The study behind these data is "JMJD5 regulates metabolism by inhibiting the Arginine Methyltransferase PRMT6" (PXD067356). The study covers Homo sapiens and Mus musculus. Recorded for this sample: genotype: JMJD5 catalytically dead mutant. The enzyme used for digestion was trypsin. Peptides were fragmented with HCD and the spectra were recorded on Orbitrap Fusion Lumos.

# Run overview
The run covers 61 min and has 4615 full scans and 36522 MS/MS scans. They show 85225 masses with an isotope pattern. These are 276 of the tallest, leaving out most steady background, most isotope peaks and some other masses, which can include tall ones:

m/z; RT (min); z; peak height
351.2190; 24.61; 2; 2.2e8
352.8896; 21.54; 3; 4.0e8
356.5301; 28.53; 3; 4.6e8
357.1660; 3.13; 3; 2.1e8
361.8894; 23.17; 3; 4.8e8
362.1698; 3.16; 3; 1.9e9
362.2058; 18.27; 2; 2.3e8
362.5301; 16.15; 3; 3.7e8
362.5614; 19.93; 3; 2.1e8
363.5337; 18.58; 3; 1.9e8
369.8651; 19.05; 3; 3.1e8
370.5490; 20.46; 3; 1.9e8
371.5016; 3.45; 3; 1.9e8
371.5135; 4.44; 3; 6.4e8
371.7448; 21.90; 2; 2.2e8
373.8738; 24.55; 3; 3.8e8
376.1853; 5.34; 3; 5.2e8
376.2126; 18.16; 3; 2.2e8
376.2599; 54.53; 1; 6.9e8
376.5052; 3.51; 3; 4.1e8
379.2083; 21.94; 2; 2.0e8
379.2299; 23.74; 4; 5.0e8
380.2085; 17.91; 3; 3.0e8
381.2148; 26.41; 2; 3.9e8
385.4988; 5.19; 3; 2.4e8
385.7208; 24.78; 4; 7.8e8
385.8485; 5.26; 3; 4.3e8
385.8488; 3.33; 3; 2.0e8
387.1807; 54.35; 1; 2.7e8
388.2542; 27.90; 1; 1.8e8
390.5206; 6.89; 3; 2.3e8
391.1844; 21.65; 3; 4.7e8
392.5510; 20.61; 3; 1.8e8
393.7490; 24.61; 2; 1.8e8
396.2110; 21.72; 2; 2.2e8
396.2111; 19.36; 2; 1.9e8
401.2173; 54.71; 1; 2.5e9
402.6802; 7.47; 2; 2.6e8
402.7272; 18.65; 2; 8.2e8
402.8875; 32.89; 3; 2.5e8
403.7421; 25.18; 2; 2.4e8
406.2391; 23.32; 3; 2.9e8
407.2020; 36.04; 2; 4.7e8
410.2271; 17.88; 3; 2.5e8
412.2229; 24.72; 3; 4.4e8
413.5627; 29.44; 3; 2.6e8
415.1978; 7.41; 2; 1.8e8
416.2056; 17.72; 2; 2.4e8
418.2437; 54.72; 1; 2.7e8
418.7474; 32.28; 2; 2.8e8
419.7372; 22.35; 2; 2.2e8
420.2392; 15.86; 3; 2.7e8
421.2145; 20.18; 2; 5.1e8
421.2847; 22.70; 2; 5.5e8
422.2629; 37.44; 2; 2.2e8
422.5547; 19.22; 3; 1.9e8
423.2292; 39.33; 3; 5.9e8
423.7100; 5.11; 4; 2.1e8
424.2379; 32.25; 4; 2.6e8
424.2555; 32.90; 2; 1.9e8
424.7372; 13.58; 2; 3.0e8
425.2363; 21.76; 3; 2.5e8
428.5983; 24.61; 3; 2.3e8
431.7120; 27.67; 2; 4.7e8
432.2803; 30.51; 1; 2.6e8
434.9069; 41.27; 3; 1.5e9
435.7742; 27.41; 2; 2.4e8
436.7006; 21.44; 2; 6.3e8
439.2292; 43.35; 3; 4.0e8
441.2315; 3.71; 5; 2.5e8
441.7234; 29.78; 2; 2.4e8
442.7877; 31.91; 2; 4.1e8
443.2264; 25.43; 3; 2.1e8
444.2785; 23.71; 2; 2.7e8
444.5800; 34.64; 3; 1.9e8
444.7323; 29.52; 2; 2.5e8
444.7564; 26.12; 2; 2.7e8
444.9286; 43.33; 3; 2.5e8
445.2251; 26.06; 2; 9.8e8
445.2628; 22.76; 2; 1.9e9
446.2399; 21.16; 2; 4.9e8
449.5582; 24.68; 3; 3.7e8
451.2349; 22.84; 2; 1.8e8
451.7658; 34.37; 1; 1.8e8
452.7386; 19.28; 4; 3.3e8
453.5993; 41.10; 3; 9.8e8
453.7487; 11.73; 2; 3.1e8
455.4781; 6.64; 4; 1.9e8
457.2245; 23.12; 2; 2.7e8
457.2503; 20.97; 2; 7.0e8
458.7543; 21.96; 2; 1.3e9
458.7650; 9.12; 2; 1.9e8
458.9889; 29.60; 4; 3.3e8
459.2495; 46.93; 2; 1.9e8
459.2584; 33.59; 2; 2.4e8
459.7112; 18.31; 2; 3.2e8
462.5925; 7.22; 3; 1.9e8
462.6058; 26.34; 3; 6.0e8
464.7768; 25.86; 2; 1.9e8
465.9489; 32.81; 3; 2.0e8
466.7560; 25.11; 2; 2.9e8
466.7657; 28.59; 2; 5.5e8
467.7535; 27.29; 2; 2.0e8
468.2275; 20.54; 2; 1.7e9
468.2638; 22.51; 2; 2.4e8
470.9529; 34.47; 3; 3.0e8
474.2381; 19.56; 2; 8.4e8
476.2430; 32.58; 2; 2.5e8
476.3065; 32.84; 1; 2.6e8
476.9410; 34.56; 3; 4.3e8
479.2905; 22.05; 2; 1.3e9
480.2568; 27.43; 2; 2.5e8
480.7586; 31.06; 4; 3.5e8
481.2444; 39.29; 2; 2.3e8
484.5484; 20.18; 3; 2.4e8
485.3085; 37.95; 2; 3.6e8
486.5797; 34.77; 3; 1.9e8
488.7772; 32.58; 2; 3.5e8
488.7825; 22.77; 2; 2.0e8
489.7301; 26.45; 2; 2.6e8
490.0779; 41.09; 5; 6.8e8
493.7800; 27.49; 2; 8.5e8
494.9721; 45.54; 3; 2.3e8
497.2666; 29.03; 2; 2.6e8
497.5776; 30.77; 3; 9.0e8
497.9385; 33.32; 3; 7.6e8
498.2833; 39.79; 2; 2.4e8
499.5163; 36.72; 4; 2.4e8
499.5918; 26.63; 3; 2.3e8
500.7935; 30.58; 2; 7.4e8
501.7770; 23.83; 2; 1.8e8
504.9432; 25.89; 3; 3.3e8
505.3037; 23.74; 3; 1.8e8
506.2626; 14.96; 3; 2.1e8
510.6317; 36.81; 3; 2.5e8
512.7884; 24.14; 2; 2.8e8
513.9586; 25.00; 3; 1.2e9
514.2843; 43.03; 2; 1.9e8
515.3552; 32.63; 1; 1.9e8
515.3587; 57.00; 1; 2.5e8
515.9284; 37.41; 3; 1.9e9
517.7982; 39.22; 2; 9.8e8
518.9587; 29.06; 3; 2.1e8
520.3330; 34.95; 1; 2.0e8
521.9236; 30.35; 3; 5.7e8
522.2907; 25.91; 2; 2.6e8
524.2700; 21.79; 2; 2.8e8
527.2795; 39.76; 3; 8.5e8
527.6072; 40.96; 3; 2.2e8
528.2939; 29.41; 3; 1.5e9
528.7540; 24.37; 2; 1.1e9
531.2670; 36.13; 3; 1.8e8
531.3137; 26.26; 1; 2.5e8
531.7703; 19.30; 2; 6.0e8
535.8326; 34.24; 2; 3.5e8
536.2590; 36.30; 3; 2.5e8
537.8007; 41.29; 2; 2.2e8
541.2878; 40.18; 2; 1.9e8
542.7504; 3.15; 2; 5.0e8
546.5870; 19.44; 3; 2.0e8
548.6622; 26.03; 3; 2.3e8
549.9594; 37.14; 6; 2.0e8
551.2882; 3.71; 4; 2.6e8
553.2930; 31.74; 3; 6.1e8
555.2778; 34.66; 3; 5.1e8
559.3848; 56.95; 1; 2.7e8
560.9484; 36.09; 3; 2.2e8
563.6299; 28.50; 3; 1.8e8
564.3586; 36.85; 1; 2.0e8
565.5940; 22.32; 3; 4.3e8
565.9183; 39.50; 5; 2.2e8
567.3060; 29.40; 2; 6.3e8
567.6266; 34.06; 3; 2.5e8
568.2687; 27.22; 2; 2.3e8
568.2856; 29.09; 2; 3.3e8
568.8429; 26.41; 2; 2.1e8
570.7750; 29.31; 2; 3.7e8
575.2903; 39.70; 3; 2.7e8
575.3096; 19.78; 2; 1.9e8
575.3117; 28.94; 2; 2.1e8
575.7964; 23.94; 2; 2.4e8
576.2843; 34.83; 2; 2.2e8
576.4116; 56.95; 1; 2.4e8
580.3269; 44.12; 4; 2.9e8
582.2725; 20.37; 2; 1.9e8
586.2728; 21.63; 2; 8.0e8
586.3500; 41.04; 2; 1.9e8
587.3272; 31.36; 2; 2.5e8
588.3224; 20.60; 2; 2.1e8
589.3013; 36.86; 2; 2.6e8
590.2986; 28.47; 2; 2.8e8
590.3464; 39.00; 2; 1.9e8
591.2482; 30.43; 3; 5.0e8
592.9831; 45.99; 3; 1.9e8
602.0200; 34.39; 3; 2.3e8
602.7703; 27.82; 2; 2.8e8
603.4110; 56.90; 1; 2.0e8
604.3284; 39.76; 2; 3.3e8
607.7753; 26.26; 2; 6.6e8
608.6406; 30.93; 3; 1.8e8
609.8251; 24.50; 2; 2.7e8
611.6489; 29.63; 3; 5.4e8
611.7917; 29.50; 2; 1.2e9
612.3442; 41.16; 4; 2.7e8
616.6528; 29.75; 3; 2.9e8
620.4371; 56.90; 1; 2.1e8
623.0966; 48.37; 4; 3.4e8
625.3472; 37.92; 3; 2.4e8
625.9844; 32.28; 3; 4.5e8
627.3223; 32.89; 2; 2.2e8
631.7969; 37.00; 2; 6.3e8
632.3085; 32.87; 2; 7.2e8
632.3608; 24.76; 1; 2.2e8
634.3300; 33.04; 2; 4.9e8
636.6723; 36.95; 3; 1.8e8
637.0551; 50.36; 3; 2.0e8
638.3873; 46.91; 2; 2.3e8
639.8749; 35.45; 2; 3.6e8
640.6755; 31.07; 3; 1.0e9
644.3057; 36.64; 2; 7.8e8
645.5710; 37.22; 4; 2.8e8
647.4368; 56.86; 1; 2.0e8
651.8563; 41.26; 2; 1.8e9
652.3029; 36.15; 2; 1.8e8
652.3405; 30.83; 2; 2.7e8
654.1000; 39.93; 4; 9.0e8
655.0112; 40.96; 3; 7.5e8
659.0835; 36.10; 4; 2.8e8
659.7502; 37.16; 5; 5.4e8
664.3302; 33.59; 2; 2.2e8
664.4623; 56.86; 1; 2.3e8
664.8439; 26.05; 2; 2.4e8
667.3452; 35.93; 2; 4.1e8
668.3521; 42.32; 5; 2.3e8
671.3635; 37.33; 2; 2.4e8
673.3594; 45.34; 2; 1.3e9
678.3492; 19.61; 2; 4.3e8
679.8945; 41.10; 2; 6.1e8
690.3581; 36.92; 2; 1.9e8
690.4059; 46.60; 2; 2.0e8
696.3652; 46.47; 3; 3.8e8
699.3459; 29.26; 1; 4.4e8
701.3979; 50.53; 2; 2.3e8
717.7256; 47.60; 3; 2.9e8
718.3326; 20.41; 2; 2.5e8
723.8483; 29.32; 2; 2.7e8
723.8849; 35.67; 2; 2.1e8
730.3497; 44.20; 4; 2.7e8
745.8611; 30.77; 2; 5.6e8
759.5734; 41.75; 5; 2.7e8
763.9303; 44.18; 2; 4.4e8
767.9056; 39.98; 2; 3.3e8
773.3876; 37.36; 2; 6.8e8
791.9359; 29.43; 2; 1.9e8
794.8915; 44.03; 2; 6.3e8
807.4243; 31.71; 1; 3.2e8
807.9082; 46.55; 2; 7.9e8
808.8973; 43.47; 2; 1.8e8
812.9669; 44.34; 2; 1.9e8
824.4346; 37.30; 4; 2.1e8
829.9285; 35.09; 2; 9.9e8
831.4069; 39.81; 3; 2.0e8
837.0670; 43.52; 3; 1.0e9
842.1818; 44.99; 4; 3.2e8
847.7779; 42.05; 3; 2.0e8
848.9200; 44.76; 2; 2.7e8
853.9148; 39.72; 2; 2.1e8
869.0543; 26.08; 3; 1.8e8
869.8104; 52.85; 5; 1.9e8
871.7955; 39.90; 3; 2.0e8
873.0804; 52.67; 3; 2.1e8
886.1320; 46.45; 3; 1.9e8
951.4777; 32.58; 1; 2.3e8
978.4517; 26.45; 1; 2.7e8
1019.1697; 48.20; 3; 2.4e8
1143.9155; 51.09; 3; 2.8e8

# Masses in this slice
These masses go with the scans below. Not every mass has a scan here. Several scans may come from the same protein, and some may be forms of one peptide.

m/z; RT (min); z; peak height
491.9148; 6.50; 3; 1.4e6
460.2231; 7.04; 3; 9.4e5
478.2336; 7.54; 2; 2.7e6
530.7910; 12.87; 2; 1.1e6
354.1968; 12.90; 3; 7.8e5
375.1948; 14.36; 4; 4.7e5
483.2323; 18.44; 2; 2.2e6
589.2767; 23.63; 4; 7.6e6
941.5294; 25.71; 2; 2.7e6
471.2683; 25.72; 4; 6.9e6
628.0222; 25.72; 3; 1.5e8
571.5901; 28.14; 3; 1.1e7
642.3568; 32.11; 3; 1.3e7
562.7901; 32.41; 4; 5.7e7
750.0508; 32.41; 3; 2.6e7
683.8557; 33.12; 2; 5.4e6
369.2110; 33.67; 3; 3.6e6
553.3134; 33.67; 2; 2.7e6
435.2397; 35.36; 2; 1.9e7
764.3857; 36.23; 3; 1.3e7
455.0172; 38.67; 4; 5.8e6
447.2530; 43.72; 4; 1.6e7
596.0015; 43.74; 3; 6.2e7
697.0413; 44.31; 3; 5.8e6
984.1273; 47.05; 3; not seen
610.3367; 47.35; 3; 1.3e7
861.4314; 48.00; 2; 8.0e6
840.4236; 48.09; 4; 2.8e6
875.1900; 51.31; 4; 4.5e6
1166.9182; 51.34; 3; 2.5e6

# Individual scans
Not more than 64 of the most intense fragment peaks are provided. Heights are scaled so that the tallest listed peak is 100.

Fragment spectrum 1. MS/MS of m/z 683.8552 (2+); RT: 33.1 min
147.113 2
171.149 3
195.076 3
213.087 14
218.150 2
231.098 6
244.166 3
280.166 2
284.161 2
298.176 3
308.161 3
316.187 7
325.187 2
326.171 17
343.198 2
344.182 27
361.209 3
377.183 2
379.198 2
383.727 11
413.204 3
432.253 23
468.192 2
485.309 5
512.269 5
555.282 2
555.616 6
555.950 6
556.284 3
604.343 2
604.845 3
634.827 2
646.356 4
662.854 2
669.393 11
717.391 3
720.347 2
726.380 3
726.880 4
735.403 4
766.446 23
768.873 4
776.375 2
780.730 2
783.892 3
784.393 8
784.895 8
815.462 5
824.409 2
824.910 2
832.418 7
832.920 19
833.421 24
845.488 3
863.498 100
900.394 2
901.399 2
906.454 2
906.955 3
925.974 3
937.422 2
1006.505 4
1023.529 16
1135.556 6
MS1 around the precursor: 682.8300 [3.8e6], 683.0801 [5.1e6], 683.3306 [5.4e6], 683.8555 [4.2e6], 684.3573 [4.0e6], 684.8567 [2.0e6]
Candidate peptides:
1) [Acetyl]-STLC[Carbamidomethyl]PPPSPAVAK (prob. 50%)
2) [Acetyl]-STIC[Carbamidomethyl]PPPSPAVAK (prob. 50%)
Protein: Guanine nucleotide exchange factor C9orf72 (C9orf72, Q96LT7)
Peak labels for the leading candidate:
ion	m/z
y1	147.113
b2-H2O	213.087
y2	218.150
b2	231.098
a3	316.187
b3-H2O	326.171
b3	344.182
int. PPPS	379.198
y8++	383.727
y9++	432.253
y5	485.309
y10++	512.269
y7	669.393
y8	766.446
y9-H2O	845.488
y9	863.498
y10-NH3	1006.505
y10	1023.529

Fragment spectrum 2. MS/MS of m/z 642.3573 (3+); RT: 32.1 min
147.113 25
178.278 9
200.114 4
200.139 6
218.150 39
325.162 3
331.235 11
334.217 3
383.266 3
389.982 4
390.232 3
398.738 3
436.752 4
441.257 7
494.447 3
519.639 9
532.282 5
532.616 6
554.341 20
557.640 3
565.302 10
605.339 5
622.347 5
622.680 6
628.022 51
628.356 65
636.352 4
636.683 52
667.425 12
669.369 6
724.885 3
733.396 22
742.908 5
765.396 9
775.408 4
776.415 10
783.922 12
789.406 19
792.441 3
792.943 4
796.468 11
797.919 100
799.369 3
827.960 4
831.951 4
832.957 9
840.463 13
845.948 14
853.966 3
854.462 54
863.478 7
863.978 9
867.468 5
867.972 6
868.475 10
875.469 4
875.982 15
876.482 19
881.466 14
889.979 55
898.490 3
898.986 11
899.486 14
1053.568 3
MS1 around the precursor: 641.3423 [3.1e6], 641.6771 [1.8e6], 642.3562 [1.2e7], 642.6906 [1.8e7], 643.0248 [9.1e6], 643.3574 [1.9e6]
Candidate peptides:
1) [Carbamyl]-RAAVLLEQERQQEIAK (prob. 60%)
Protein: Splicing factor 3B subunit 2 (SF3B2, Q13435), if the peptide is right
Peak labels:
ion	m/z
y1	147.113
b1	200.114
y2-H2O	200.139
y2	218.150
b3-NH3	325.162
y3	331.235
b6++	334.217
b7++	398.738
y7++	436.752
b4	441.257
b5	554.341
y9++	565.302
b10++	605.339
precursor-H2O+++	636.352
precursor-NH3+++	636.683
b6	667.425
b11++	669.369
b12-NH3++	724.885
b12++	733.396
y12++	742.908
y13-NH3++	783.922
b13-NH3++	789.406
y13++	792.441
y13++ isotope	792.943
b7	796.468
b13++	797.919
y14++	827.960
b14-NH3++	845.948
b14++	854.462
y15++	863.478
y15++ isotope	863.978
b15-NH3++	881.466
b15++	889.979
b9	1053.568

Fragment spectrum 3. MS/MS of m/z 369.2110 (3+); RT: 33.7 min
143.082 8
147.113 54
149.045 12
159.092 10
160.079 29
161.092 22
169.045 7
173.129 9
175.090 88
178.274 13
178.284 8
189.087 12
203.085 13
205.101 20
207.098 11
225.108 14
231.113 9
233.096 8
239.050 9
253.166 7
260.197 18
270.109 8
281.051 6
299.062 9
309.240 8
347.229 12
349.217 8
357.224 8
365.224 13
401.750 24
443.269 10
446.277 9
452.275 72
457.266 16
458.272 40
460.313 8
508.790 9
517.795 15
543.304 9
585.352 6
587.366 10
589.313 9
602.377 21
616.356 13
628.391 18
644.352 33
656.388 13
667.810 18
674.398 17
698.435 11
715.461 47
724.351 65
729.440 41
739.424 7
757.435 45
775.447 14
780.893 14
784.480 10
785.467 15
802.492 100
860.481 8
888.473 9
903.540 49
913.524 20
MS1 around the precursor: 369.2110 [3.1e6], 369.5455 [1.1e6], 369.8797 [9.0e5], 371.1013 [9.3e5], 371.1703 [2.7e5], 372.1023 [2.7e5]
Candidate peptides:
1) AMTSLRWLK (prob. 99%)
Protein: Protein flightless-1 homolog (FLII, Q13045)
Peak labels:
ion	m/z
y1	147.113
immonium W	159.092
int. TS-CO	161.092
a2	175.090
int. TS	189.087
b2	203.085
int. MT-CO	205.101
int. MT	233.096
y2	260.197
int. SLR	357.224
y6++	401.750
y7-H2O++	443.269
y3	446.277
y7++	452.275
int. TSLR	458.272
y8-H2O++	508.790
y8++	517.795
int. SLRW	543.304
y4-NH3	585.352
y4	602.377
y5-NH3	698.435
y5	715.461
y6-H2O	784.480
y6-NH3	785.467
y6	802.492
y7	903.540

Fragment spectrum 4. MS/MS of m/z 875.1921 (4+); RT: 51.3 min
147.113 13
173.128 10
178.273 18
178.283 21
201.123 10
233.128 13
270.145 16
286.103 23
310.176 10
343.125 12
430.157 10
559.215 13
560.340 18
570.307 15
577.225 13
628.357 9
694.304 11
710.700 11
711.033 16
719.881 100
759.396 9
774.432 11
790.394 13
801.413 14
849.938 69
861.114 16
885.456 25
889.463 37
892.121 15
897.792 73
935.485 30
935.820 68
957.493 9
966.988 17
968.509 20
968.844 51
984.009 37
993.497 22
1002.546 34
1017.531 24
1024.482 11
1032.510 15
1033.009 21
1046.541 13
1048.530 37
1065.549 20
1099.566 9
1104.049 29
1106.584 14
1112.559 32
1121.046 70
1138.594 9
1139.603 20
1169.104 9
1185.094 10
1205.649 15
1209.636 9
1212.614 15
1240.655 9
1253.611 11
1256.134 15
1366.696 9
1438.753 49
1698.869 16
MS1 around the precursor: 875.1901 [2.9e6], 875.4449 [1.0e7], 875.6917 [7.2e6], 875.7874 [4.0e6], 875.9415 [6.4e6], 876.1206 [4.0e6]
Candidate peptides:
1) DSTGSFVLPFRQVMYAPYPTTHIDVDVNTVK (prob. 99%)
Protein: Guanine nucleotide exchange factor C9orf72 (C9orf72, Q96LT7)
Peak labels:
ion	m/z
y1	147.113
int. TV-CO	173.128
int. TV	201.123
b3-H2O	286.103
b4-H2O	343.125
b5-H2O	430.157
y5	560.340
y10++	570.307
b6-H2O	577.225
int. PFRQV	628.357
b7	694.304
y13++	719.881
int. PFRQVM	759.396
y7	774.432
y14++	801.413
y15++	849.938
y16++	885.456
y8	889.463
y23+++	897.792
y24+++	935.485
y24+++ isotope	935.820
y17++	966.988
y25+++	968.509
y25+++ isotope	968.844
y9	1002.546
y26+++	1017.531
y18++	1032.510
y18++ isotope	1033.009
y27+++	1046.541
y28+++	1065.549
b20-NH3++	1121.046
y10	1139.603
y11	1240.655
y13	1438.753
y15	1698.869

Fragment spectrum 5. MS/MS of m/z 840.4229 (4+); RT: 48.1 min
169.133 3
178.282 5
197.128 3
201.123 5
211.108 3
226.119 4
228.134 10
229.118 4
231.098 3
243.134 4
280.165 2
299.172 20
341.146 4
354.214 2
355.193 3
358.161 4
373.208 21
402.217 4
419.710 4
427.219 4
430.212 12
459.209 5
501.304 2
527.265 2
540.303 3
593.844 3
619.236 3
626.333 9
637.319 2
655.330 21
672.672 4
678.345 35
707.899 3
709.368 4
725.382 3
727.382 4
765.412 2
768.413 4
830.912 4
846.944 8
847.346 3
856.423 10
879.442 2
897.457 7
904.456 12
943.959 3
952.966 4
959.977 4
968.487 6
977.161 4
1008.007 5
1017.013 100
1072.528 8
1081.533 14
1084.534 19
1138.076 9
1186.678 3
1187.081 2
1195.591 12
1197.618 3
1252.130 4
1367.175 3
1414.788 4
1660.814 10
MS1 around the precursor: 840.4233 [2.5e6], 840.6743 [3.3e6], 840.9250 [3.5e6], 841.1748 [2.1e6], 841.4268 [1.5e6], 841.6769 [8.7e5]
Candidate peptides:
1) VQATPVMELDLEPQDYDLDISRELSKPEK (prob. 99%)
Protein: Isoform 2 of Pleckstrin homology domain-containing family A member 7 (Plekha7, Q3UIL6-2, Mus musculus) (or a close relative)
Peak labels:
ion	m/z
int. PV-CO	169.133
int. PV	197.128
int. IS	201.123
b2-NH3	211.108
int. PQ	226.119
b2	228.134
int. LD	229.118
int. EL	243.134
b3	299.172
int. PQD	341.146
int. ELD	358.161
y3	373.208
y4	501.304
y10++	593.844
int. PQDYD	619.236
y17+++	678.345
y12++	707.899
b7-H2O	709.368
b7	727.382
y13++	765.412
y14++	846.944
b8	856.423
y15++	904.456
y16-NH3++	959.977
y16++	968.487
y17-H2O++	1008.007
y17++	1017.013
y18-H2O++	1072.528
y18++	1081.533
b10	1084.534
y19++	1138.076
y10	1186.678
y20-NH3++	1187.081
y20++	1195.591
b11	1197.618
y21++	1252.130
y12	1414.788

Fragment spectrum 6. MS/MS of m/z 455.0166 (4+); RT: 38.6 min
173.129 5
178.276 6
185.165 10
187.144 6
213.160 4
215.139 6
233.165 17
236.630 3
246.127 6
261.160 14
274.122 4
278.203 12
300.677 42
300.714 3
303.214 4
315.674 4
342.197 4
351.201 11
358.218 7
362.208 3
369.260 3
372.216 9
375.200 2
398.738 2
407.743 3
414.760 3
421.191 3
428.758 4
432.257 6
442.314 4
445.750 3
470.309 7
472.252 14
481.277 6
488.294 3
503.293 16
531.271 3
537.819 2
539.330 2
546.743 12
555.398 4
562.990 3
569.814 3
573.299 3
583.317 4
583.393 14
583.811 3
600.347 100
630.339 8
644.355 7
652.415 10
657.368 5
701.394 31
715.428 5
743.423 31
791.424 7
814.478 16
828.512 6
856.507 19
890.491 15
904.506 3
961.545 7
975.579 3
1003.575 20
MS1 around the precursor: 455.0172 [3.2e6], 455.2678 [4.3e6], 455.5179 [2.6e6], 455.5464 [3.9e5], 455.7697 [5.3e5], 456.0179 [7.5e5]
Candidate peptides:
1) IVRTLC[Carbamidomethyl]LFLTPAERK (prob. 99%)
Protein: Guanine nucleotide exchange factor C9orf72 (C9orf72, Q96LT7)
Peak labels:
ion	m/z
a2	185.165
int. TL-CO	187.144
b2	213.160
int. TL	215.139
int. LF-CO	233.165
int. LC[Carbamidomethyl]-CO	246.127
int. LF	261.160
int. LC[Carbamidomethyl]	274.122
y5++	300.677
y2	303.214
y6-H2O++	342.197
y6++	351.201
int. FLT	362.208
b3	369.260
b6++	372.216
y7-H2O++	398.738
y7++	407.743
int. C[Carbamidomethyl]LF	421.191
b7++	428.758
y3	432.257
a4	442.314
b4	470.309
y8++	481.277
y4	503.293
int. RTLC[Carbamidomethyl]	531.271
y9++	537.819
a5	555.398
y5-NH3	583.317
b5	583.393
y5	600.347
y6	701.394
a6	715.428
b6	743.423
y7	814.478
a7	828.512
b7	856.507
y8	961.545
a8	975.579
b8	1003.575

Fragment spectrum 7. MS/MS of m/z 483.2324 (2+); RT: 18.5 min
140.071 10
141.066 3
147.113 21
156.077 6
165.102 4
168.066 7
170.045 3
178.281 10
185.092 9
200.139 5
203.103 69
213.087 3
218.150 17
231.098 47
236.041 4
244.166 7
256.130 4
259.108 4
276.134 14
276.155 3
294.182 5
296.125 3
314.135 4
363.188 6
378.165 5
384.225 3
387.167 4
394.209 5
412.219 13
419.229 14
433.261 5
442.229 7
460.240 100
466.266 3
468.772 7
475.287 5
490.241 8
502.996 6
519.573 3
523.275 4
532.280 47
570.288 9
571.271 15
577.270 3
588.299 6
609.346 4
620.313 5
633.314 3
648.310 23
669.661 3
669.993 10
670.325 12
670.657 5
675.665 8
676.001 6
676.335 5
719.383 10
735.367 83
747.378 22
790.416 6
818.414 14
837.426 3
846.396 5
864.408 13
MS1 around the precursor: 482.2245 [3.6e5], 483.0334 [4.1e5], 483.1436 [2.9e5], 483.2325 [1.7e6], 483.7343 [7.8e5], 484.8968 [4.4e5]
Candidate peptides:
1) TEFQPSEK (prob. 99%)
Protein: Little elongation complex subunit 1 (ICE1, Q9Y2F5)
Peak labels:
ion	m/z
y1	147.113
int. PS	185.092
a2	203.103
b2-H2O	213.087
b2	231.098
int. FQ	276.134
y2	276.155
int. PSE-H2O	296.125
int. PSE	314.135
y3	363.188
b3	378.165
y4-H2O	442.229
y4	460.240
y5-H2O	570.288
y5-NH3	571.271
y5	588.299
y6	735.367
y7-H2O	846.396
y7	864.408

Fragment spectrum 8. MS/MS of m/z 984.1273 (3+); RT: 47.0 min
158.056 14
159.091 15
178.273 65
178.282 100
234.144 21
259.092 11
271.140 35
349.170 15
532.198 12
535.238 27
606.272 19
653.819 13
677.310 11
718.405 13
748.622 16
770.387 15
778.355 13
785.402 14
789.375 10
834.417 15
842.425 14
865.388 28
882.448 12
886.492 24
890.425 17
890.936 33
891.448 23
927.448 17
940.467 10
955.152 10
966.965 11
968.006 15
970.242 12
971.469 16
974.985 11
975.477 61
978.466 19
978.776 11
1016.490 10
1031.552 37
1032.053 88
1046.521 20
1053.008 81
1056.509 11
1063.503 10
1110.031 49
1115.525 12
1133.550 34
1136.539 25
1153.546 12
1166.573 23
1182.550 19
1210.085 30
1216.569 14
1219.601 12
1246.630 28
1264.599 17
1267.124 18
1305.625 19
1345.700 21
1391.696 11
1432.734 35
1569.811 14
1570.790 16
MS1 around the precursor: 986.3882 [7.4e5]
Candidate peptides:
1) SSENNSLNPEVMREVQSALSTAAADDSK (prob. 99%)
Protein: Isoform 2 of Chromodomain Y-like protein (CDYL, Q9Y232-2) (or a close relative)
Peak labels:
ion	m/z
y2	234.144
y3	349.170
b5	532.198
y5	535.238
y6	606.272
y7	677.310
y8	778.355
y9	865.388
y17++	890.425
y10	978.466
y20++	1053.008
y21++	1110.031
y12	1136.539
y22++	1166.573
y23++	1210.085
y13	1264.599

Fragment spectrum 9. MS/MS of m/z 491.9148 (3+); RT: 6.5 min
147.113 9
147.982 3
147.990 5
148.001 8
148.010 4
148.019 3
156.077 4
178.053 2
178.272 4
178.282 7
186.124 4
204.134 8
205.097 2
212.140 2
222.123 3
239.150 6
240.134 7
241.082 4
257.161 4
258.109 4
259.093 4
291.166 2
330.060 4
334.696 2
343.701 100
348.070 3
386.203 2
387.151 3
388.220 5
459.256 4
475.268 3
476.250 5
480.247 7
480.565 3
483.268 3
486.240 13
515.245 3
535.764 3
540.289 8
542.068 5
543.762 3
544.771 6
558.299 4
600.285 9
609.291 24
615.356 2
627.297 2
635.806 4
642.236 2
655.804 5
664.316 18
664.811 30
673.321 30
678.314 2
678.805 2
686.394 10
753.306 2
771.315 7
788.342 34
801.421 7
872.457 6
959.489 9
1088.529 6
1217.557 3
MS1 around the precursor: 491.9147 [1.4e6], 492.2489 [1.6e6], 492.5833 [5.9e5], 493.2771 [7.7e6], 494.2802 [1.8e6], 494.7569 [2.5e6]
Candidate peptides:
1) KQEESADARAPSGK (prob. 99%)
Protein: Protein flightless-1 homolog (FLII, Q13045)
Peak labels:
ion	m/z
y1	147.113
y2-H2O	186.124
y2	204.134
b2-H2O	239.150
b2-NH3	240.134
int. EE-H2O	241.082
b2	257.161
int. QE	258.109
int. EE	259.093
y3	291.166
y7-H2O++	334.696
y7++	343.701
b3	386.203
int. QEE	387.151
y4	388.220
y5	459.256
y10++	480.247
precursor-NH3+++	486.240
b4	515.245
y11-H2O++	535.764
b10++	543.762
y11++	544.771
y12-H2O++	600.285
y12++	609.291
y6	615.356
b12-NH3++	627.297
b12++	635.806
b13-NH3++	655.804
b13++	664.316
y13-NH3++	664.811
b6	673.321
y7	686.394
b7-NH3	771.315
b7	788.342
y8	801.421
y9	872.457
y10	959.489
y11	1088.529

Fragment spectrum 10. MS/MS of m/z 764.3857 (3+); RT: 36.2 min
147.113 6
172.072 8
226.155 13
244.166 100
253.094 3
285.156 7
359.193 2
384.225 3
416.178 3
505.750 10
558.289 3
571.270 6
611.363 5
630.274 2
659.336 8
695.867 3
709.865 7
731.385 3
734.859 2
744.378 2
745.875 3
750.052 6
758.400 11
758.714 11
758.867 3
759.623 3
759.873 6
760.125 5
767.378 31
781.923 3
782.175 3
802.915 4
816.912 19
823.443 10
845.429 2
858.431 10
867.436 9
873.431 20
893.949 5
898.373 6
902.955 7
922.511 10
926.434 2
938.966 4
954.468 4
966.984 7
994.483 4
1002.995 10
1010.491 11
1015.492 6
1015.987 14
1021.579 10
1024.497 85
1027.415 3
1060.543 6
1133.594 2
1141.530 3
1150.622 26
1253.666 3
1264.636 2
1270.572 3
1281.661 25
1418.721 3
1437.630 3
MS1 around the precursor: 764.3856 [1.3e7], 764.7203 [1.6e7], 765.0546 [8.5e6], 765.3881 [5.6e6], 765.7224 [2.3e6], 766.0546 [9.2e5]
Candidate peptides:
1) [Carbamyl]-QLVARPDVVEMHDVTAQDPK (prob. 90%)
Protein: Splicing factor 3B subunit 2 (SF3B2, Q13435)
Peak labels:
ion	m/z
y1	147.113
b1	172.072
y2-H2O	226.155
y2	244.166
int. HD	253.094
b2	285.156
y3	359.193
b3	384.225
int. TAQD	416.178
y9++	505.750
y5	558.289
y10++	571.270
b5	611.363
y6	659.336
b12++	709.865
y13++	734.859
y7	758.400
precursor-NH3+++	758.714
b13-NH3++	758.867
b13++	767.378
b14++	816.912
b7	823.443
b15-H2O++	858.431
b15++	867.436
y8	873.431
b16-H2O++	893.949
b16++	902.955
b8	922.511
y17++	954.468
b17++	966.984
y9	1010.491
b18-H2O++	1015.492
b18-NH3++	1015.987
b9	1021.579
b18++	1024.497
y19++	1060.543
b10-NH3	1133.594
y10	1141.530
b10	1150.622
a11	1253.666
b11-NH3	1264.636
y11	1270.572
b11	1281.661
b12	1418.721

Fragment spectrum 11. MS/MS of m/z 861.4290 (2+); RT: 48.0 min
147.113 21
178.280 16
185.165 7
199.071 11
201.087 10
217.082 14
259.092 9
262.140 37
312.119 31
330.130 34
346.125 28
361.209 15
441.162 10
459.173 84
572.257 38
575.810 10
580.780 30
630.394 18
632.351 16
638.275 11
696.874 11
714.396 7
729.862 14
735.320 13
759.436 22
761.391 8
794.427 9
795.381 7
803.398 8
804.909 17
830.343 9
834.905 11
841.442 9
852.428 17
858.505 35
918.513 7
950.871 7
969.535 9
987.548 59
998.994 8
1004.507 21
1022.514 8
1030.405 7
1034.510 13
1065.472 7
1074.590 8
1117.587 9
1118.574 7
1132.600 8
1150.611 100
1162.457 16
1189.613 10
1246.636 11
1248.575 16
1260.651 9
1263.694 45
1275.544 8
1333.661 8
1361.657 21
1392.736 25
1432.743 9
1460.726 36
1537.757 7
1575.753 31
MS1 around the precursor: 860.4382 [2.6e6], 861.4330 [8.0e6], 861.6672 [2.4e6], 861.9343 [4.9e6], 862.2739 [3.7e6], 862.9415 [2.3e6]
Candidate peptides:
1) [Acetyl]-ASEELYEVERIVDK (prob. 90%)
Protein: Isoform 2 of Chromodomain Y-like protein (CDYL, Q9Y232-2)
Peak labels:
ion	m/z
y1	147.113
int. SE-H2O	199.071
b2	201.087
int. SE	217.082
int. EE	259.092
y2	262.140
b3-H2O	312.119
b3	330.130
int. SEE	346.125
y3	361.209
b4-H2O	441.162
b4	459.173
b5	572.257
y9++	575.810
y5	630.394
y10++	632.351
y11++	696.874
b6	735.320
y6	759.436
y12++	761.391
y13++	804.909
precursor-H2O++	852.428
y7	858.505
y8-H2O	969.535
y8	987.548
y9-H2O	1132.600
y9	1150.611
b10	1248.575
y10	1263.694
a11	1333.661
b11	1361.657
y11	1392.736
b12	1460.726
b13	1575.753

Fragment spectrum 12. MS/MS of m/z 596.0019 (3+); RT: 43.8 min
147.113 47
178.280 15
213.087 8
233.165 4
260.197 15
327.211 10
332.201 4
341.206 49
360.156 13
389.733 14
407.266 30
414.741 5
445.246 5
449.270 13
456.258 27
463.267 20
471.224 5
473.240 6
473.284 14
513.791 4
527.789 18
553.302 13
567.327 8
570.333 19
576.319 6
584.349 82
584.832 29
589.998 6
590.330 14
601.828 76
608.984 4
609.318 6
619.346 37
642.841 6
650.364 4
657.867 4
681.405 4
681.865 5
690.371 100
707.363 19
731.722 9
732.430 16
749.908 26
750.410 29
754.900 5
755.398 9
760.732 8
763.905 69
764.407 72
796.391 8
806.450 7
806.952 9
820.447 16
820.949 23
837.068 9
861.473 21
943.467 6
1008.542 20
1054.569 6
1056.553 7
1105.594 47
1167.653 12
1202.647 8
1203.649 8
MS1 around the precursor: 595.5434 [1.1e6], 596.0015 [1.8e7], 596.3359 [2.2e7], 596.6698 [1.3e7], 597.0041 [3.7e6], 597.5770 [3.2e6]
Candidate peptides:
1) RGIEKPPFELPDFIK (prob. 99%)
Protein: Splicing factor 3B subunit 2 (SF3B2, Q13435)
Peak labels:
ion	m/z
y1	147.113
int. PD	213.087
y2	260.197
b3	327.211
b6-H2O++	332.201
b6++	341.206
int. PDF	360.156
b7++	389.733
y3	407.266
b4	456.258
b8++	463.267
int. PPFE	471.224
int. LPDF	473.240
b9++	527.789
y9++	553.302
b5-NH3	567.327
b5	584.349
precursor-H2O+++	589.998
precursor-NH3+++	590.330
y10++	601.828
y5	619.346
b6	681.405
b12++	690.371
y6	732.430
b13-H2O++	754.900
b13-NH3++	755.398
b13++	763.905
b13++ isotope	764.407
y14-H2O++	806.450
y14-H2O++ isotope	806.952
b14++	820.447
b14++ isotope	820.949
y7	861.473
y8	1008.542
b9	1054.569
y9	1105.594
b10	1167.653
y10	1202.647
y10 isotope	1203.649

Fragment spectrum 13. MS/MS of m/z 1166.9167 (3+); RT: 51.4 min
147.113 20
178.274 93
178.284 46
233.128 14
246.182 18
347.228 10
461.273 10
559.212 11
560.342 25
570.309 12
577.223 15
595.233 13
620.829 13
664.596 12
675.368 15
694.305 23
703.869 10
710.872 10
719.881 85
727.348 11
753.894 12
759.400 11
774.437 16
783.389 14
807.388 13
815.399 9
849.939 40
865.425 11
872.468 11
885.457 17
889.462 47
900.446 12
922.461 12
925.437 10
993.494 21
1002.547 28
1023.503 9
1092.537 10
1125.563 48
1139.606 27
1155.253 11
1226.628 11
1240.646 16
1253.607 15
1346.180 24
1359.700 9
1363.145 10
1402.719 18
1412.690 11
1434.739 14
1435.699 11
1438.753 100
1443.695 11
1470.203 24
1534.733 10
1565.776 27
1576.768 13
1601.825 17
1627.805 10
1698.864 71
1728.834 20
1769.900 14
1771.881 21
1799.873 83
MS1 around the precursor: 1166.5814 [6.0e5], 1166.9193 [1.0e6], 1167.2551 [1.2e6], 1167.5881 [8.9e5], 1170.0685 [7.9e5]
Candidate peptides:
1) DSTGSFVLPFRQVMYAPYPTTHIDVDVNTVK selected as M+1 (prob. 99%)
Protein: Guanine nucleotide exchange factor C9orf72 (C9orf72, Q96LT7)
Peak labels:
ion	m/z
y1	147.113
y2	246.182
y3	347.228
y4	461.273
y5	560.342
y10++	570.309
b6-H2O	577.223
b6	595.233
y11++	620.829
y6	675.368
b7	694.305
y13-H2O++	710.872
y13++	719.881
int. PFRQVM	759.400
y7	774.437
b14++	783.389
b8	807.388
y15++	849.939
y16++	885.457
y8	889.462
b16++	900.446
y9	1002.547
y18-H2O++	1023.503
y10	1139.606
y11	1240.646
y23++	1346.180
y24++	1402.719
b13	1434.739
y13	1438.753
b14	1565.776
y14	1601.825
y15	1698.864
b15	1728.834
y16	1769.900
a16	1771.881
b16	1799.873

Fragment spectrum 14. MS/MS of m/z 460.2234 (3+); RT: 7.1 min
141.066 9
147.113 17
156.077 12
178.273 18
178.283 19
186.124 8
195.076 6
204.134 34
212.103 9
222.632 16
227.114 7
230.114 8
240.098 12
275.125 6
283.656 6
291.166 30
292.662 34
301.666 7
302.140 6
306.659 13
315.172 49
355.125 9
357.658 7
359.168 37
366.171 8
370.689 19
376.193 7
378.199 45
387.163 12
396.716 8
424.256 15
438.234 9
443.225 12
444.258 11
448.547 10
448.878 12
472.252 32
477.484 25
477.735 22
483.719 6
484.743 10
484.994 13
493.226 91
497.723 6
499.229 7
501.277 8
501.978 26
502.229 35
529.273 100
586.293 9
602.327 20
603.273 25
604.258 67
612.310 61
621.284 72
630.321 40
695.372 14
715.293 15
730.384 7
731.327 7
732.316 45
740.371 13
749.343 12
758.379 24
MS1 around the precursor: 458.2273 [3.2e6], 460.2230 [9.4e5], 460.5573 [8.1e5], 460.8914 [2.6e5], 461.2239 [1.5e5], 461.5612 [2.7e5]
Candidate peptides:
1) SRDLGTQQDSSGK (prob. 99%)
Protein: Little elongation complex subunit 1 (ICE1, Q9Y2F5)
Peak labels:
ion	m/z
y1	147.113
y2-H2O	186.124
y2	204.134
int. TQ-H2O	212.103
b2-NH3	227.114
int. TQ	230.114
y3	291.166
y6-H2O++	302.140
b6-H2O++	306.659
b3	359.168
y7-H2O++	366.171
b7-H2O++	370.689
y4	378.199
a4	444.258
b4	472.252
y5	493.226
a5	501.277
b5	529.273
a6	602.327
y6-H2O	603.273
y6-NH3	604.258
b6-H2O	612.310
y6	621.284
b6	630.321
a7	730.384
y7-H2O	731.327
y7-NH3	732.316
b7-H2O	740.371
y7	749.343
b7	758.379

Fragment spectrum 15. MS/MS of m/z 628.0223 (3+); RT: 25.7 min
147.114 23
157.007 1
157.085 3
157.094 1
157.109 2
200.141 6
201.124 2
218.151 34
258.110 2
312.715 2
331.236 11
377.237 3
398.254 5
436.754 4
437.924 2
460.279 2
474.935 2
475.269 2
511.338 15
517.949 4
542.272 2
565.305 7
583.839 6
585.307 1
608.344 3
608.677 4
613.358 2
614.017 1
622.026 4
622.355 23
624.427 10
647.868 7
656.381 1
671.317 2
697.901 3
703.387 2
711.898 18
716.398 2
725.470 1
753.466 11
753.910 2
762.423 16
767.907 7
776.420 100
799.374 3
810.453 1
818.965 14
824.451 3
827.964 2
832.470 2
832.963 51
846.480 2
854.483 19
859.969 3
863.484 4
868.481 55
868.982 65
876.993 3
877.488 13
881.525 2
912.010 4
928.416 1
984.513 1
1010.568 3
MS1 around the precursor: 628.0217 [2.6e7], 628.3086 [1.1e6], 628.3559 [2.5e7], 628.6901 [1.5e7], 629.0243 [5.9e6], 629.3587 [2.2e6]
Candidate peptides:
1) RAAVLLEQERQQEIAK (prob. 99%)
Protein: Splicing factor 3B subunit 2 (SF3B2, Q13435)
Peak labels:
ion	m/z
y1	147.114
y2-H2O	200.141
y2-NH3	201.124
y2	218.151
int. EQ	258.110
b6++	312.715
y3	331.236
b7++	377.237
b4	398.254
y7++	436.754
y4	460.279
b5	511.338
int. QERQ	542.272
y9++	565.305
b10++	583.839
precursor-H2O+++	622.026
precursor-NH3+++	622.355
b6	624.427
b11++	647.868
b12-NH3++	703.387
b12++	711.898
y6	716.398
a7	725.470
b7	753.466
b13-NH3++	767.907
b13++	776.420
y14-H2O++	818.965
b14-NH3++	824.451
y14++	827.964
b14++	832.963
y7-H2O	854.483
b15-NH3++	859.969
y15++	863.484
b15++	868.481
b15++ isotope	868.982
b8	881.525
y8-NH3	984.513
b9	1010.568

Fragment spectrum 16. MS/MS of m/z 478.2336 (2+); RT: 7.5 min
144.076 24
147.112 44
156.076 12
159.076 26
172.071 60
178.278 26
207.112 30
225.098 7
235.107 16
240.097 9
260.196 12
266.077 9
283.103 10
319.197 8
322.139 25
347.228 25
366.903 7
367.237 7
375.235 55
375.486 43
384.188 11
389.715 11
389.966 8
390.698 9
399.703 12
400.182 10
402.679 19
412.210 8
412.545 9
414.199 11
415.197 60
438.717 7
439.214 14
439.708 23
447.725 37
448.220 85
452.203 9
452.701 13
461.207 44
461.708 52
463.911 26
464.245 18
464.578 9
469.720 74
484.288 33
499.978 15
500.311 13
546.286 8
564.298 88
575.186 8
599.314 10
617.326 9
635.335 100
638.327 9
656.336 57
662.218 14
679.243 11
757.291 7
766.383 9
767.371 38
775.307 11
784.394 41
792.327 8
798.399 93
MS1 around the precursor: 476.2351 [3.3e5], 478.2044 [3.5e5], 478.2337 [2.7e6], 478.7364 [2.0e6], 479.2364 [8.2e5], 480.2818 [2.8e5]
Candidate peptides:
1) [Carbamyl]-QQGDHSLK (prob. 85%)
Protein: Splicing factor 3B subunit 2 (SF3B2, Q13435)
Peak labels:
ion	m/z
a1	144.076
y1	147.112
b1	172.071
y2	260.196
b2-NH3	283.103
y3	347.228
y7-NH3++	384.188
precursor-NH3++	469.720
y4	484.288
y5	599.314
y6-H2O	638.327
y6	656.336
b6-NH3	679.243
y7-H2O	766.383
y7-NH3	767.371
y7	784.394
b7-NH3	792.327

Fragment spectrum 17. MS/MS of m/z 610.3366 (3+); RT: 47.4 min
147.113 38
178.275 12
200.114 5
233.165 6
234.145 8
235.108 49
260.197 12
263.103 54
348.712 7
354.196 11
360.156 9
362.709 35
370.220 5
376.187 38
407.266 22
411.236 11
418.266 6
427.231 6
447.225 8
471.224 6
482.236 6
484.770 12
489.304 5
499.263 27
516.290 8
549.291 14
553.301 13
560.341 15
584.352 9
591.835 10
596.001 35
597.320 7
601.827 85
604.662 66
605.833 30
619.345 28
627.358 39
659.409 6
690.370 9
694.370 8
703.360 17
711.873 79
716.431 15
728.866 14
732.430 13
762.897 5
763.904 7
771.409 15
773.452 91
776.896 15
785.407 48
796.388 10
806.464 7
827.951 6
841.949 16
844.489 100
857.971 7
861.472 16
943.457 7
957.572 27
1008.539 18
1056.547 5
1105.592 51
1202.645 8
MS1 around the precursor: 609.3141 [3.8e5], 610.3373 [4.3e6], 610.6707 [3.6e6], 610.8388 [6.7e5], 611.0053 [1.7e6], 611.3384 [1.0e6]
Relative to scan 12, this peptide measures about 43.00 Da heavier. Shared peaks include scan 12's y5, y6, y7, y8, y9, y9++, y10 and y10++. Shifted by that mass, divided by the ion's charge: scan 12's b3 to 370.220, b4 to 499.263, b5 to 627.358, b6++ to 362.709, b7++ to 411.236.
Candidate peptides:
1) [Carbamyl]-RGIEKPPFELPDFIK (prob. 85%)
Protein: Splicing factor 3B subunit 2 (SF3B2, Q13435)
Peak labels:
ion	m/z
y1	147.113
b1	200.114
int. DF-CO	235.108
y2	260.197
int. DF	263.103
b6-NH3++	354.196
int. PDF	360.156
b6++	362.709
b3	370.220
int. DFI	376.187
y3	407.266
b7++	411.236
int. PPFE	471.224
b4-NH3	482.236
b8++	484.770
b4	499.263
b9++	549.291
y9++	553.301
b10-NH3++	597.320
y10++	601.827
precursor-NH3+++	604.662
b10++	605.833
y5	619.345
b5	627.358
b12-NH3++	703.360
b12++	711.873
y6	732.430
b13-NH3++	776.896
b13++	785.407
b14++	841.949
y7	861.472
y8	1008.539
y9	1105.592
y10	1202.645

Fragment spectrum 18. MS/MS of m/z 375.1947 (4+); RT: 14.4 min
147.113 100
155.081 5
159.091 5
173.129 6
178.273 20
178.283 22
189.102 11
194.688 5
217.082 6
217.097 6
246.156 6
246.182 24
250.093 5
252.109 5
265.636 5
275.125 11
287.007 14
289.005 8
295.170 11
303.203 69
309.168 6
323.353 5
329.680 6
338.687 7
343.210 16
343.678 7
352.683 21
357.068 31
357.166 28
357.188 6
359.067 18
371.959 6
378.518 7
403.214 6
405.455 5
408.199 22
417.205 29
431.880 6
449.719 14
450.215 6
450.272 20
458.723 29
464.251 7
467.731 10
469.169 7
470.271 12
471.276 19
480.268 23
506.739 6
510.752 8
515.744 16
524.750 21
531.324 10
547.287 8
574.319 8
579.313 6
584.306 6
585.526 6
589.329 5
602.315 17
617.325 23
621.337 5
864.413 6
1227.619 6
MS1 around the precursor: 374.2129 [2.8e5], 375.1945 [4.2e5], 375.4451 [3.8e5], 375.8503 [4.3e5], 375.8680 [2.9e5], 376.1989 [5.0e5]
Candidate peptides:
1) VSRHHSETNFGVK (prob. 99%)
Protein: NHS-like protein 2 (NHSL2, Q5HYW2)
Peak labels:
ion	m/z
y1	147.113
int. SE	217.082
y2	246.182
int. HH	275.125
y3	303.203
b5++	309.168
b3	343.210
b6-H2O++	343.678
b6++	352.683
b7-H2O++	408.199
b7++	417.205
y4	450.272
b8-H2O++	458.723
b8++	467.731
b4	480.268
b9-H2O++	515.744
b9++	524.750
y5-NH3	547.287
a5	589.329
b5	617.325
y8-NH3	864.413

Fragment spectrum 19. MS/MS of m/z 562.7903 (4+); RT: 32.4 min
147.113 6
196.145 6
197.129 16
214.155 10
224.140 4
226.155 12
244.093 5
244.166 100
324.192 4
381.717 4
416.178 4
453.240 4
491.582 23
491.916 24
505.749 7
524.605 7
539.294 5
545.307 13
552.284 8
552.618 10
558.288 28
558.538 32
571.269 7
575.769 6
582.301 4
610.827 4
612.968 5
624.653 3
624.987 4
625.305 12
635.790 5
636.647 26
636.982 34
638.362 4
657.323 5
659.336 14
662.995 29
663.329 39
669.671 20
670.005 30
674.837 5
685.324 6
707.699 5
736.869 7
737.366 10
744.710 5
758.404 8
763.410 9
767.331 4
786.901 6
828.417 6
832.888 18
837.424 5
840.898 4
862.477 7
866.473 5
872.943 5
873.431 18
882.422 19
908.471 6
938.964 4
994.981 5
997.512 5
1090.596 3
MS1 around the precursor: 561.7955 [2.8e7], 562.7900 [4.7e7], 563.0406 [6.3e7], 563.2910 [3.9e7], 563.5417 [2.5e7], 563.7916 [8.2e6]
Against scan 10, this peptide measures about 43.00 Da lighter. The peaks in common include that scan's y1, y2, y5, y6, y7, y8, y9++ and y10++.
Candidate peptides:
1) QLVARPDVVEMHDVTAQDPK (prob. 99%)
Protein: Splicing factor 3B subunit 2 (SF3B2, Q13435)
Peak labels:
ion	m/z
y1	147.113
a2	214.155
b2-H2O	224.140
y2-H2O	226.155
int. QD	244.093
y2	244.166
b3-NH3	324.192
b7-H2O++	381.717
int. TAQD	416.178
y9++	505.749
b10-H2O++	545.307
y5	558.288
precursor-NH3++++	558.538
y10++	571.269
b11-H2O++	610.827
y16+++	612.968
y11++	635.790
y17+++	636.647
y17+++ isotope	636.982
y6	659.336
y18+++	669.671
y18+++ isotope	670.005
y12++	685.324
b13-H2O++	736.869
b13-NH3++	737.366
y7	758.404
b7-NH3	763.410
b14-NH3++	786.901
b15-NH3++	837.424
y15++	840.898
b8-NH3	862.477
b16-NH3++	872.943
y8	873.431
b10-NH3	1090.596

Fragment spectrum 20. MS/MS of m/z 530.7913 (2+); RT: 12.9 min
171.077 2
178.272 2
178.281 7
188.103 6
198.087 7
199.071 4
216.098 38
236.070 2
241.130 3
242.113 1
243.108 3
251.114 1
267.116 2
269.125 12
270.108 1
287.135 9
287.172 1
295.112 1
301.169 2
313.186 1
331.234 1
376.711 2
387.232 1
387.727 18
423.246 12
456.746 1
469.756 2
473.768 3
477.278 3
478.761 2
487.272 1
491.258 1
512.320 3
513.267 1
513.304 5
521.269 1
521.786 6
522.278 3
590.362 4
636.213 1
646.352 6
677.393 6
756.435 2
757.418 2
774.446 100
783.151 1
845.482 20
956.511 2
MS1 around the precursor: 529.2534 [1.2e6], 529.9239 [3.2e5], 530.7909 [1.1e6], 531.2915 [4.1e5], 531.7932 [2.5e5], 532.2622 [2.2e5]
Candidate peptides:
1) NTAPSLSSRK (prob. 99%)
Protein: Isoform 2 of Chromodomain Y-like protein (CDYL, Q9Y232-2) (or a close relative)
Peak labels:
ion	m/z
a2	188.103
b2-H2O	198.087
b2-NH3	199.071
b2	216.098
b3-H2O	269.125
b3-NH3	270.108
b3	287.135
y5-NH3++	287.172
y7++	387.727
y8++	423.246
y9++	473.768
y4	477.278
precursor-H2O++	521.786
precursor-NH3++	522.278
y5	590.362
y6	677.393
y7-H2O	756.435
y7-NH3	757.418
y7	774.446
y8	845.482

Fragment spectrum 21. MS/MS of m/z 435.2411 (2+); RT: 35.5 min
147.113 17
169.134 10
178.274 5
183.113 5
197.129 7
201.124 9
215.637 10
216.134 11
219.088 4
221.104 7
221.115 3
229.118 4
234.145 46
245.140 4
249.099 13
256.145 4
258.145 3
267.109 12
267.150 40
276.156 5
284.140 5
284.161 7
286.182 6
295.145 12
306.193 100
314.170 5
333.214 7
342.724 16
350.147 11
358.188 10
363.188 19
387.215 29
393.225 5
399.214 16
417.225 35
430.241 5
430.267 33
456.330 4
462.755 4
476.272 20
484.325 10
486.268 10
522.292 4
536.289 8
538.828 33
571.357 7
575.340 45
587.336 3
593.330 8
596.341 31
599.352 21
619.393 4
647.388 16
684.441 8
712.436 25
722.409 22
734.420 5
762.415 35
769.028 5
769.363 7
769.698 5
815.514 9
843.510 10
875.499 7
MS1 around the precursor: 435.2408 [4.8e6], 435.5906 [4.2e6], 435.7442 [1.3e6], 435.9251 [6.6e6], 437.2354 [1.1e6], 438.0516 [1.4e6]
Candidate peptides:
1) FFVLSEK (prob. 65%)
2) FFVLESK (prob. 35%)
Protein: Guanine nucleotide exchange factor C9orf72 (C9orf72, Q96LT7), if the peptide is right
Peak labels for the leading candidate:
ion	m/z
y1	147.113
y2-H2O	258.145
a2	267.150
y2	276.156
b2	295.145
y3	363.188
y4	476.272
y5	575.340
y6	722.409

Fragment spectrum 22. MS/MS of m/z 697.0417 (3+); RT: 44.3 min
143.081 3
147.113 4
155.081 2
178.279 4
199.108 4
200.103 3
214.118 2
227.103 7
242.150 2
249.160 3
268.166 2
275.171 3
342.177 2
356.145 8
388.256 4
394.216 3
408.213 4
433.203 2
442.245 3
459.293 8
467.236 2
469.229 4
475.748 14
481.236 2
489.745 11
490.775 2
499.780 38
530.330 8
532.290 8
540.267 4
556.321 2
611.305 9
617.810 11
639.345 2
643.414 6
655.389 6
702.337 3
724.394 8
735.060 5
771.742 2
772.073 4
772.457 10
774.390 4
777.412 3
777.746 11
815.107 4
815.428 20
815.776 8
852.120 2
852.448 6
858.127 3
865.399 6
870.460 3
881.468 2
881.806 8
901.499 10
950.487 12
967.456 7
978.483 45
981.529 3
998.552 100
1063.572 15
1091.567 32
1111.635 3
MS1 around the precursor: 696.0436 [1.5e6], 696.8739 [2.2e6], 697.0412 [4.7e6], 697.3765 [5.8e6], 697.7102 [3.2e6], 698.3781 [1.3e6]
Candidate peptides:
1) LNRTGLC[Carbamidomethyl]YLPEELAALQK (prob. 99%)
Protein: Protein flightless-1 homolog (FLII, Q13045)
Peak labels:
ion	m/z
int. AA	143.081
y1	147.113
int. PE-CO	199.108
int. PE	227.103
int. LQ	242.150
y2	275.171
int. PEE	356.145
y3	388.256
b7++	408.213
y8-H2O++	442.245
y4	459.293
int. LPEE	469.229
b8-NH3++	481.236
b8++	489.745
y9-H2O++	490.775
y9++	499.780
y5	530.330
int. PEELA	540.267
y10++	556.321
int. PEELAA	611.305
y6	643.414
b6	655.389
y7	772.457
y8	901.499
a8	950.487
b8	978.483
y9-NH3	981.529
y9	998.552
a9	1063.572
b9	1091.567
y10	1111.635

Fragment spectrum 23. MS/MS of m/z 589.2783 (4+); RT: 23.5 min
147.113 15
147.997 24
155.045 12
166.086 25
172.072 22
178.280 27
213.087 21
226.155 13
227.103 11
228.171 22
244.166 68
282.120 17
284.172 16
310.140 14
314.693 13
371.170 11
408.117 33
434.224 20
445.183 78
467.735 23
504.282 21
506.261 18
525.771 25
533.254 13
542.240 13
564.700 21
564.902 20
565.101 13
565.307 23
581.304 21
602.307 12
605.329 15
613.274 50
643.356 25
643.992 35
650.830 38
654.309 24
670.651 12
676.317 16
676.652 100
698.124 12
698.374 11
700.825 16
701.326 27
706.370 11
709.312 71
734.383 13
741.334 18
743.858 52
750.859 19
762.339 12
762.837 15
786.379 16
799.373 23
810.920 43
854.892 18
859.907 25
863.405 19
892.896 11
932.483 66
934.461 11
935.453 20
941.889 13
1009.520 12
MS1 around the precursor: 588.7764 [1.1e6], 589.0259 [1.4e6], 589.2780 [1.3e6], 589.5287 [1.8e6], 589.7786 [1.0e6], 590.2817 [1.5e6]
Candidate peptides: not identified

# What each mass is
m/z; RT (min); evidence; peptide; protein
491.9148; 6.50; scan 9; KQEESADARAPSGK; FLII
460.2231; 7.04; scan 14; SRDLGTQQDSSGK; ICE1
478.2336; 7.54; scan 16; [Carbamyl]-QQGDHSLK; SF3B2
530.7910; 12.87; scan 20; NTAPSLSSRK; CDYL (or a close relative)
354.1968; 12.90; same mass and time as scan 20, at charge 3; NTAPSLSSRK; CDYL (or a close relative)
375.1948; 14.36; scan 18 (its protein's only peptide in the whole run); VSRHHSETNFGVK; NHSL2 (rests on one peptide)
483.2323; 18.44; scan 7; TEFQPSEK; ICE1
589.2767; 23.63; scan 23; no label; -
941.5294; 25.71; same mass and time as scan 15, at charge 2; RAAVLLEQERQQEIAK; SF3B2
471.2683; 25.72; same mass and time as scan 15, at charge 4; RAAVLLEQERQQEIAK; SF3B2
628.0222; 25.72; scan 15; RAAVLLEQERQQEIAK; SF3B2
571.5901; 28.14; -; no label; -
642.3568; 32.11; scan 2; [Carbamyl]-RAAVLLEQERQQEIAK (uncertain); SF3B2, if the peptide is right
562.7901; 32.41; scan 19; QLVARPDVVEMHDVTAQDPK; SF3B2
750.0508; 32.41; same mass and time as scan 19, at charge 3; QLVARPDVVEMHDVTAQDPK; SF3B2
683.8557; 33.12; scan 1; [Acetyl]-STLC[Carbamidomethyl]PPPSPAVAK (I or L uncertain); C9orf72
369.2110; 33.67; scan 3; AMTSLRWLK; FLII
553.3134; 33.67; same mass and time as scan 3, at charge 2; AMTSLRWLK; FLII
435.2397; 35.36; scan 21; FFVLSEK (uncertain); C9orf72, if the peptide is right
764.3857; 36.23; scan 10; [Carbamyl]-QLVARPDVVEMHDVTAQDPK; SF3B2
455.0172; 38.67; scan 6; IVRTLC[Carbamidomethyl]LFLTPAERK; C9orf72
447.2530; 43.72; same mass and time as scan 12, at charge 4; RGIEKPPFELPDFIK; SF3B2
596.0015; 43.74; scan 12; RGIEKPPFELPDFIK; SF3B2
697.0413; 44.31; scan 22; LNRTGLC[Carbamidomethyl]YLPEELAALQK; FLII
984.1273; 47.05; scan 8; SSENNSLNPEVMREVQSALSTAAADDSK; CDYL (or a close relative)
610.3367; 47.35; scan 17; [Carbamyl]-RGIEKPPFELPDFIK; SF3B2
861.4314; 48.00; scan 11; [Acetyl]-ASEELYEVERIVDK; CDYL
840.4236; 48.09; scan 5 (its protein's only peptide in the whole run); VQATPVMELDLEPQDYDLDISRELSKPEK; Plekha7 (or a close relative) (rests on one peptide)
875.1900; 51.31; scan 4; DSTGSFVLPFRQVMYAPYPTTHIDVDVNTVK; C9orf72
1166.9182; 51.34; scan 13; DSTGSFVLPFRQVMYAPYPTTHIDVDVNTVK selected as M+1; C9orf72

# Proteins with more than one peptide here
- Scans 1, 4, 6 and 13: 3 peptides of Guanine nucleotide exchange factor C9orf72 (C9orf72, Q96LT7). These scans cover residues 2-14, 247-261 and 286-316 of its 481 residues. Scan 21 may belong here too.
- Scans 3, 9 and 22: 3 peptides of Protein flightless-1 homolog (FLII, Q13045). These scans cover residues 31-57 and 459-472 of its 1269 residues.
- Scans 7 and 14: 2 peptides of Little elongation complex subunit 1 (ICE1, Q9Y2F5). These scans cover residues 1822-1834 and 2097-2104 of its 2266 residues.
- Scans 8, 11 and 20: 3 peptides of Isoform 2 of Chromodomain Y-like protein (CDYL, Q9Y232-2). These scans cover residues 2-15, 122-131 and 307-334 of its 544 residues. 2 of the peptides could also come from a close relative.
- Scans 10, 12, 15, 16, 17 and 19: 4 peptides of Splicing factor 3B subunit 2 (SF3B2, Q13435). These scans cover residues 166-173, 183-198, 467-486 and 515-529 of its 895 residues. Scan 2 may belong here too.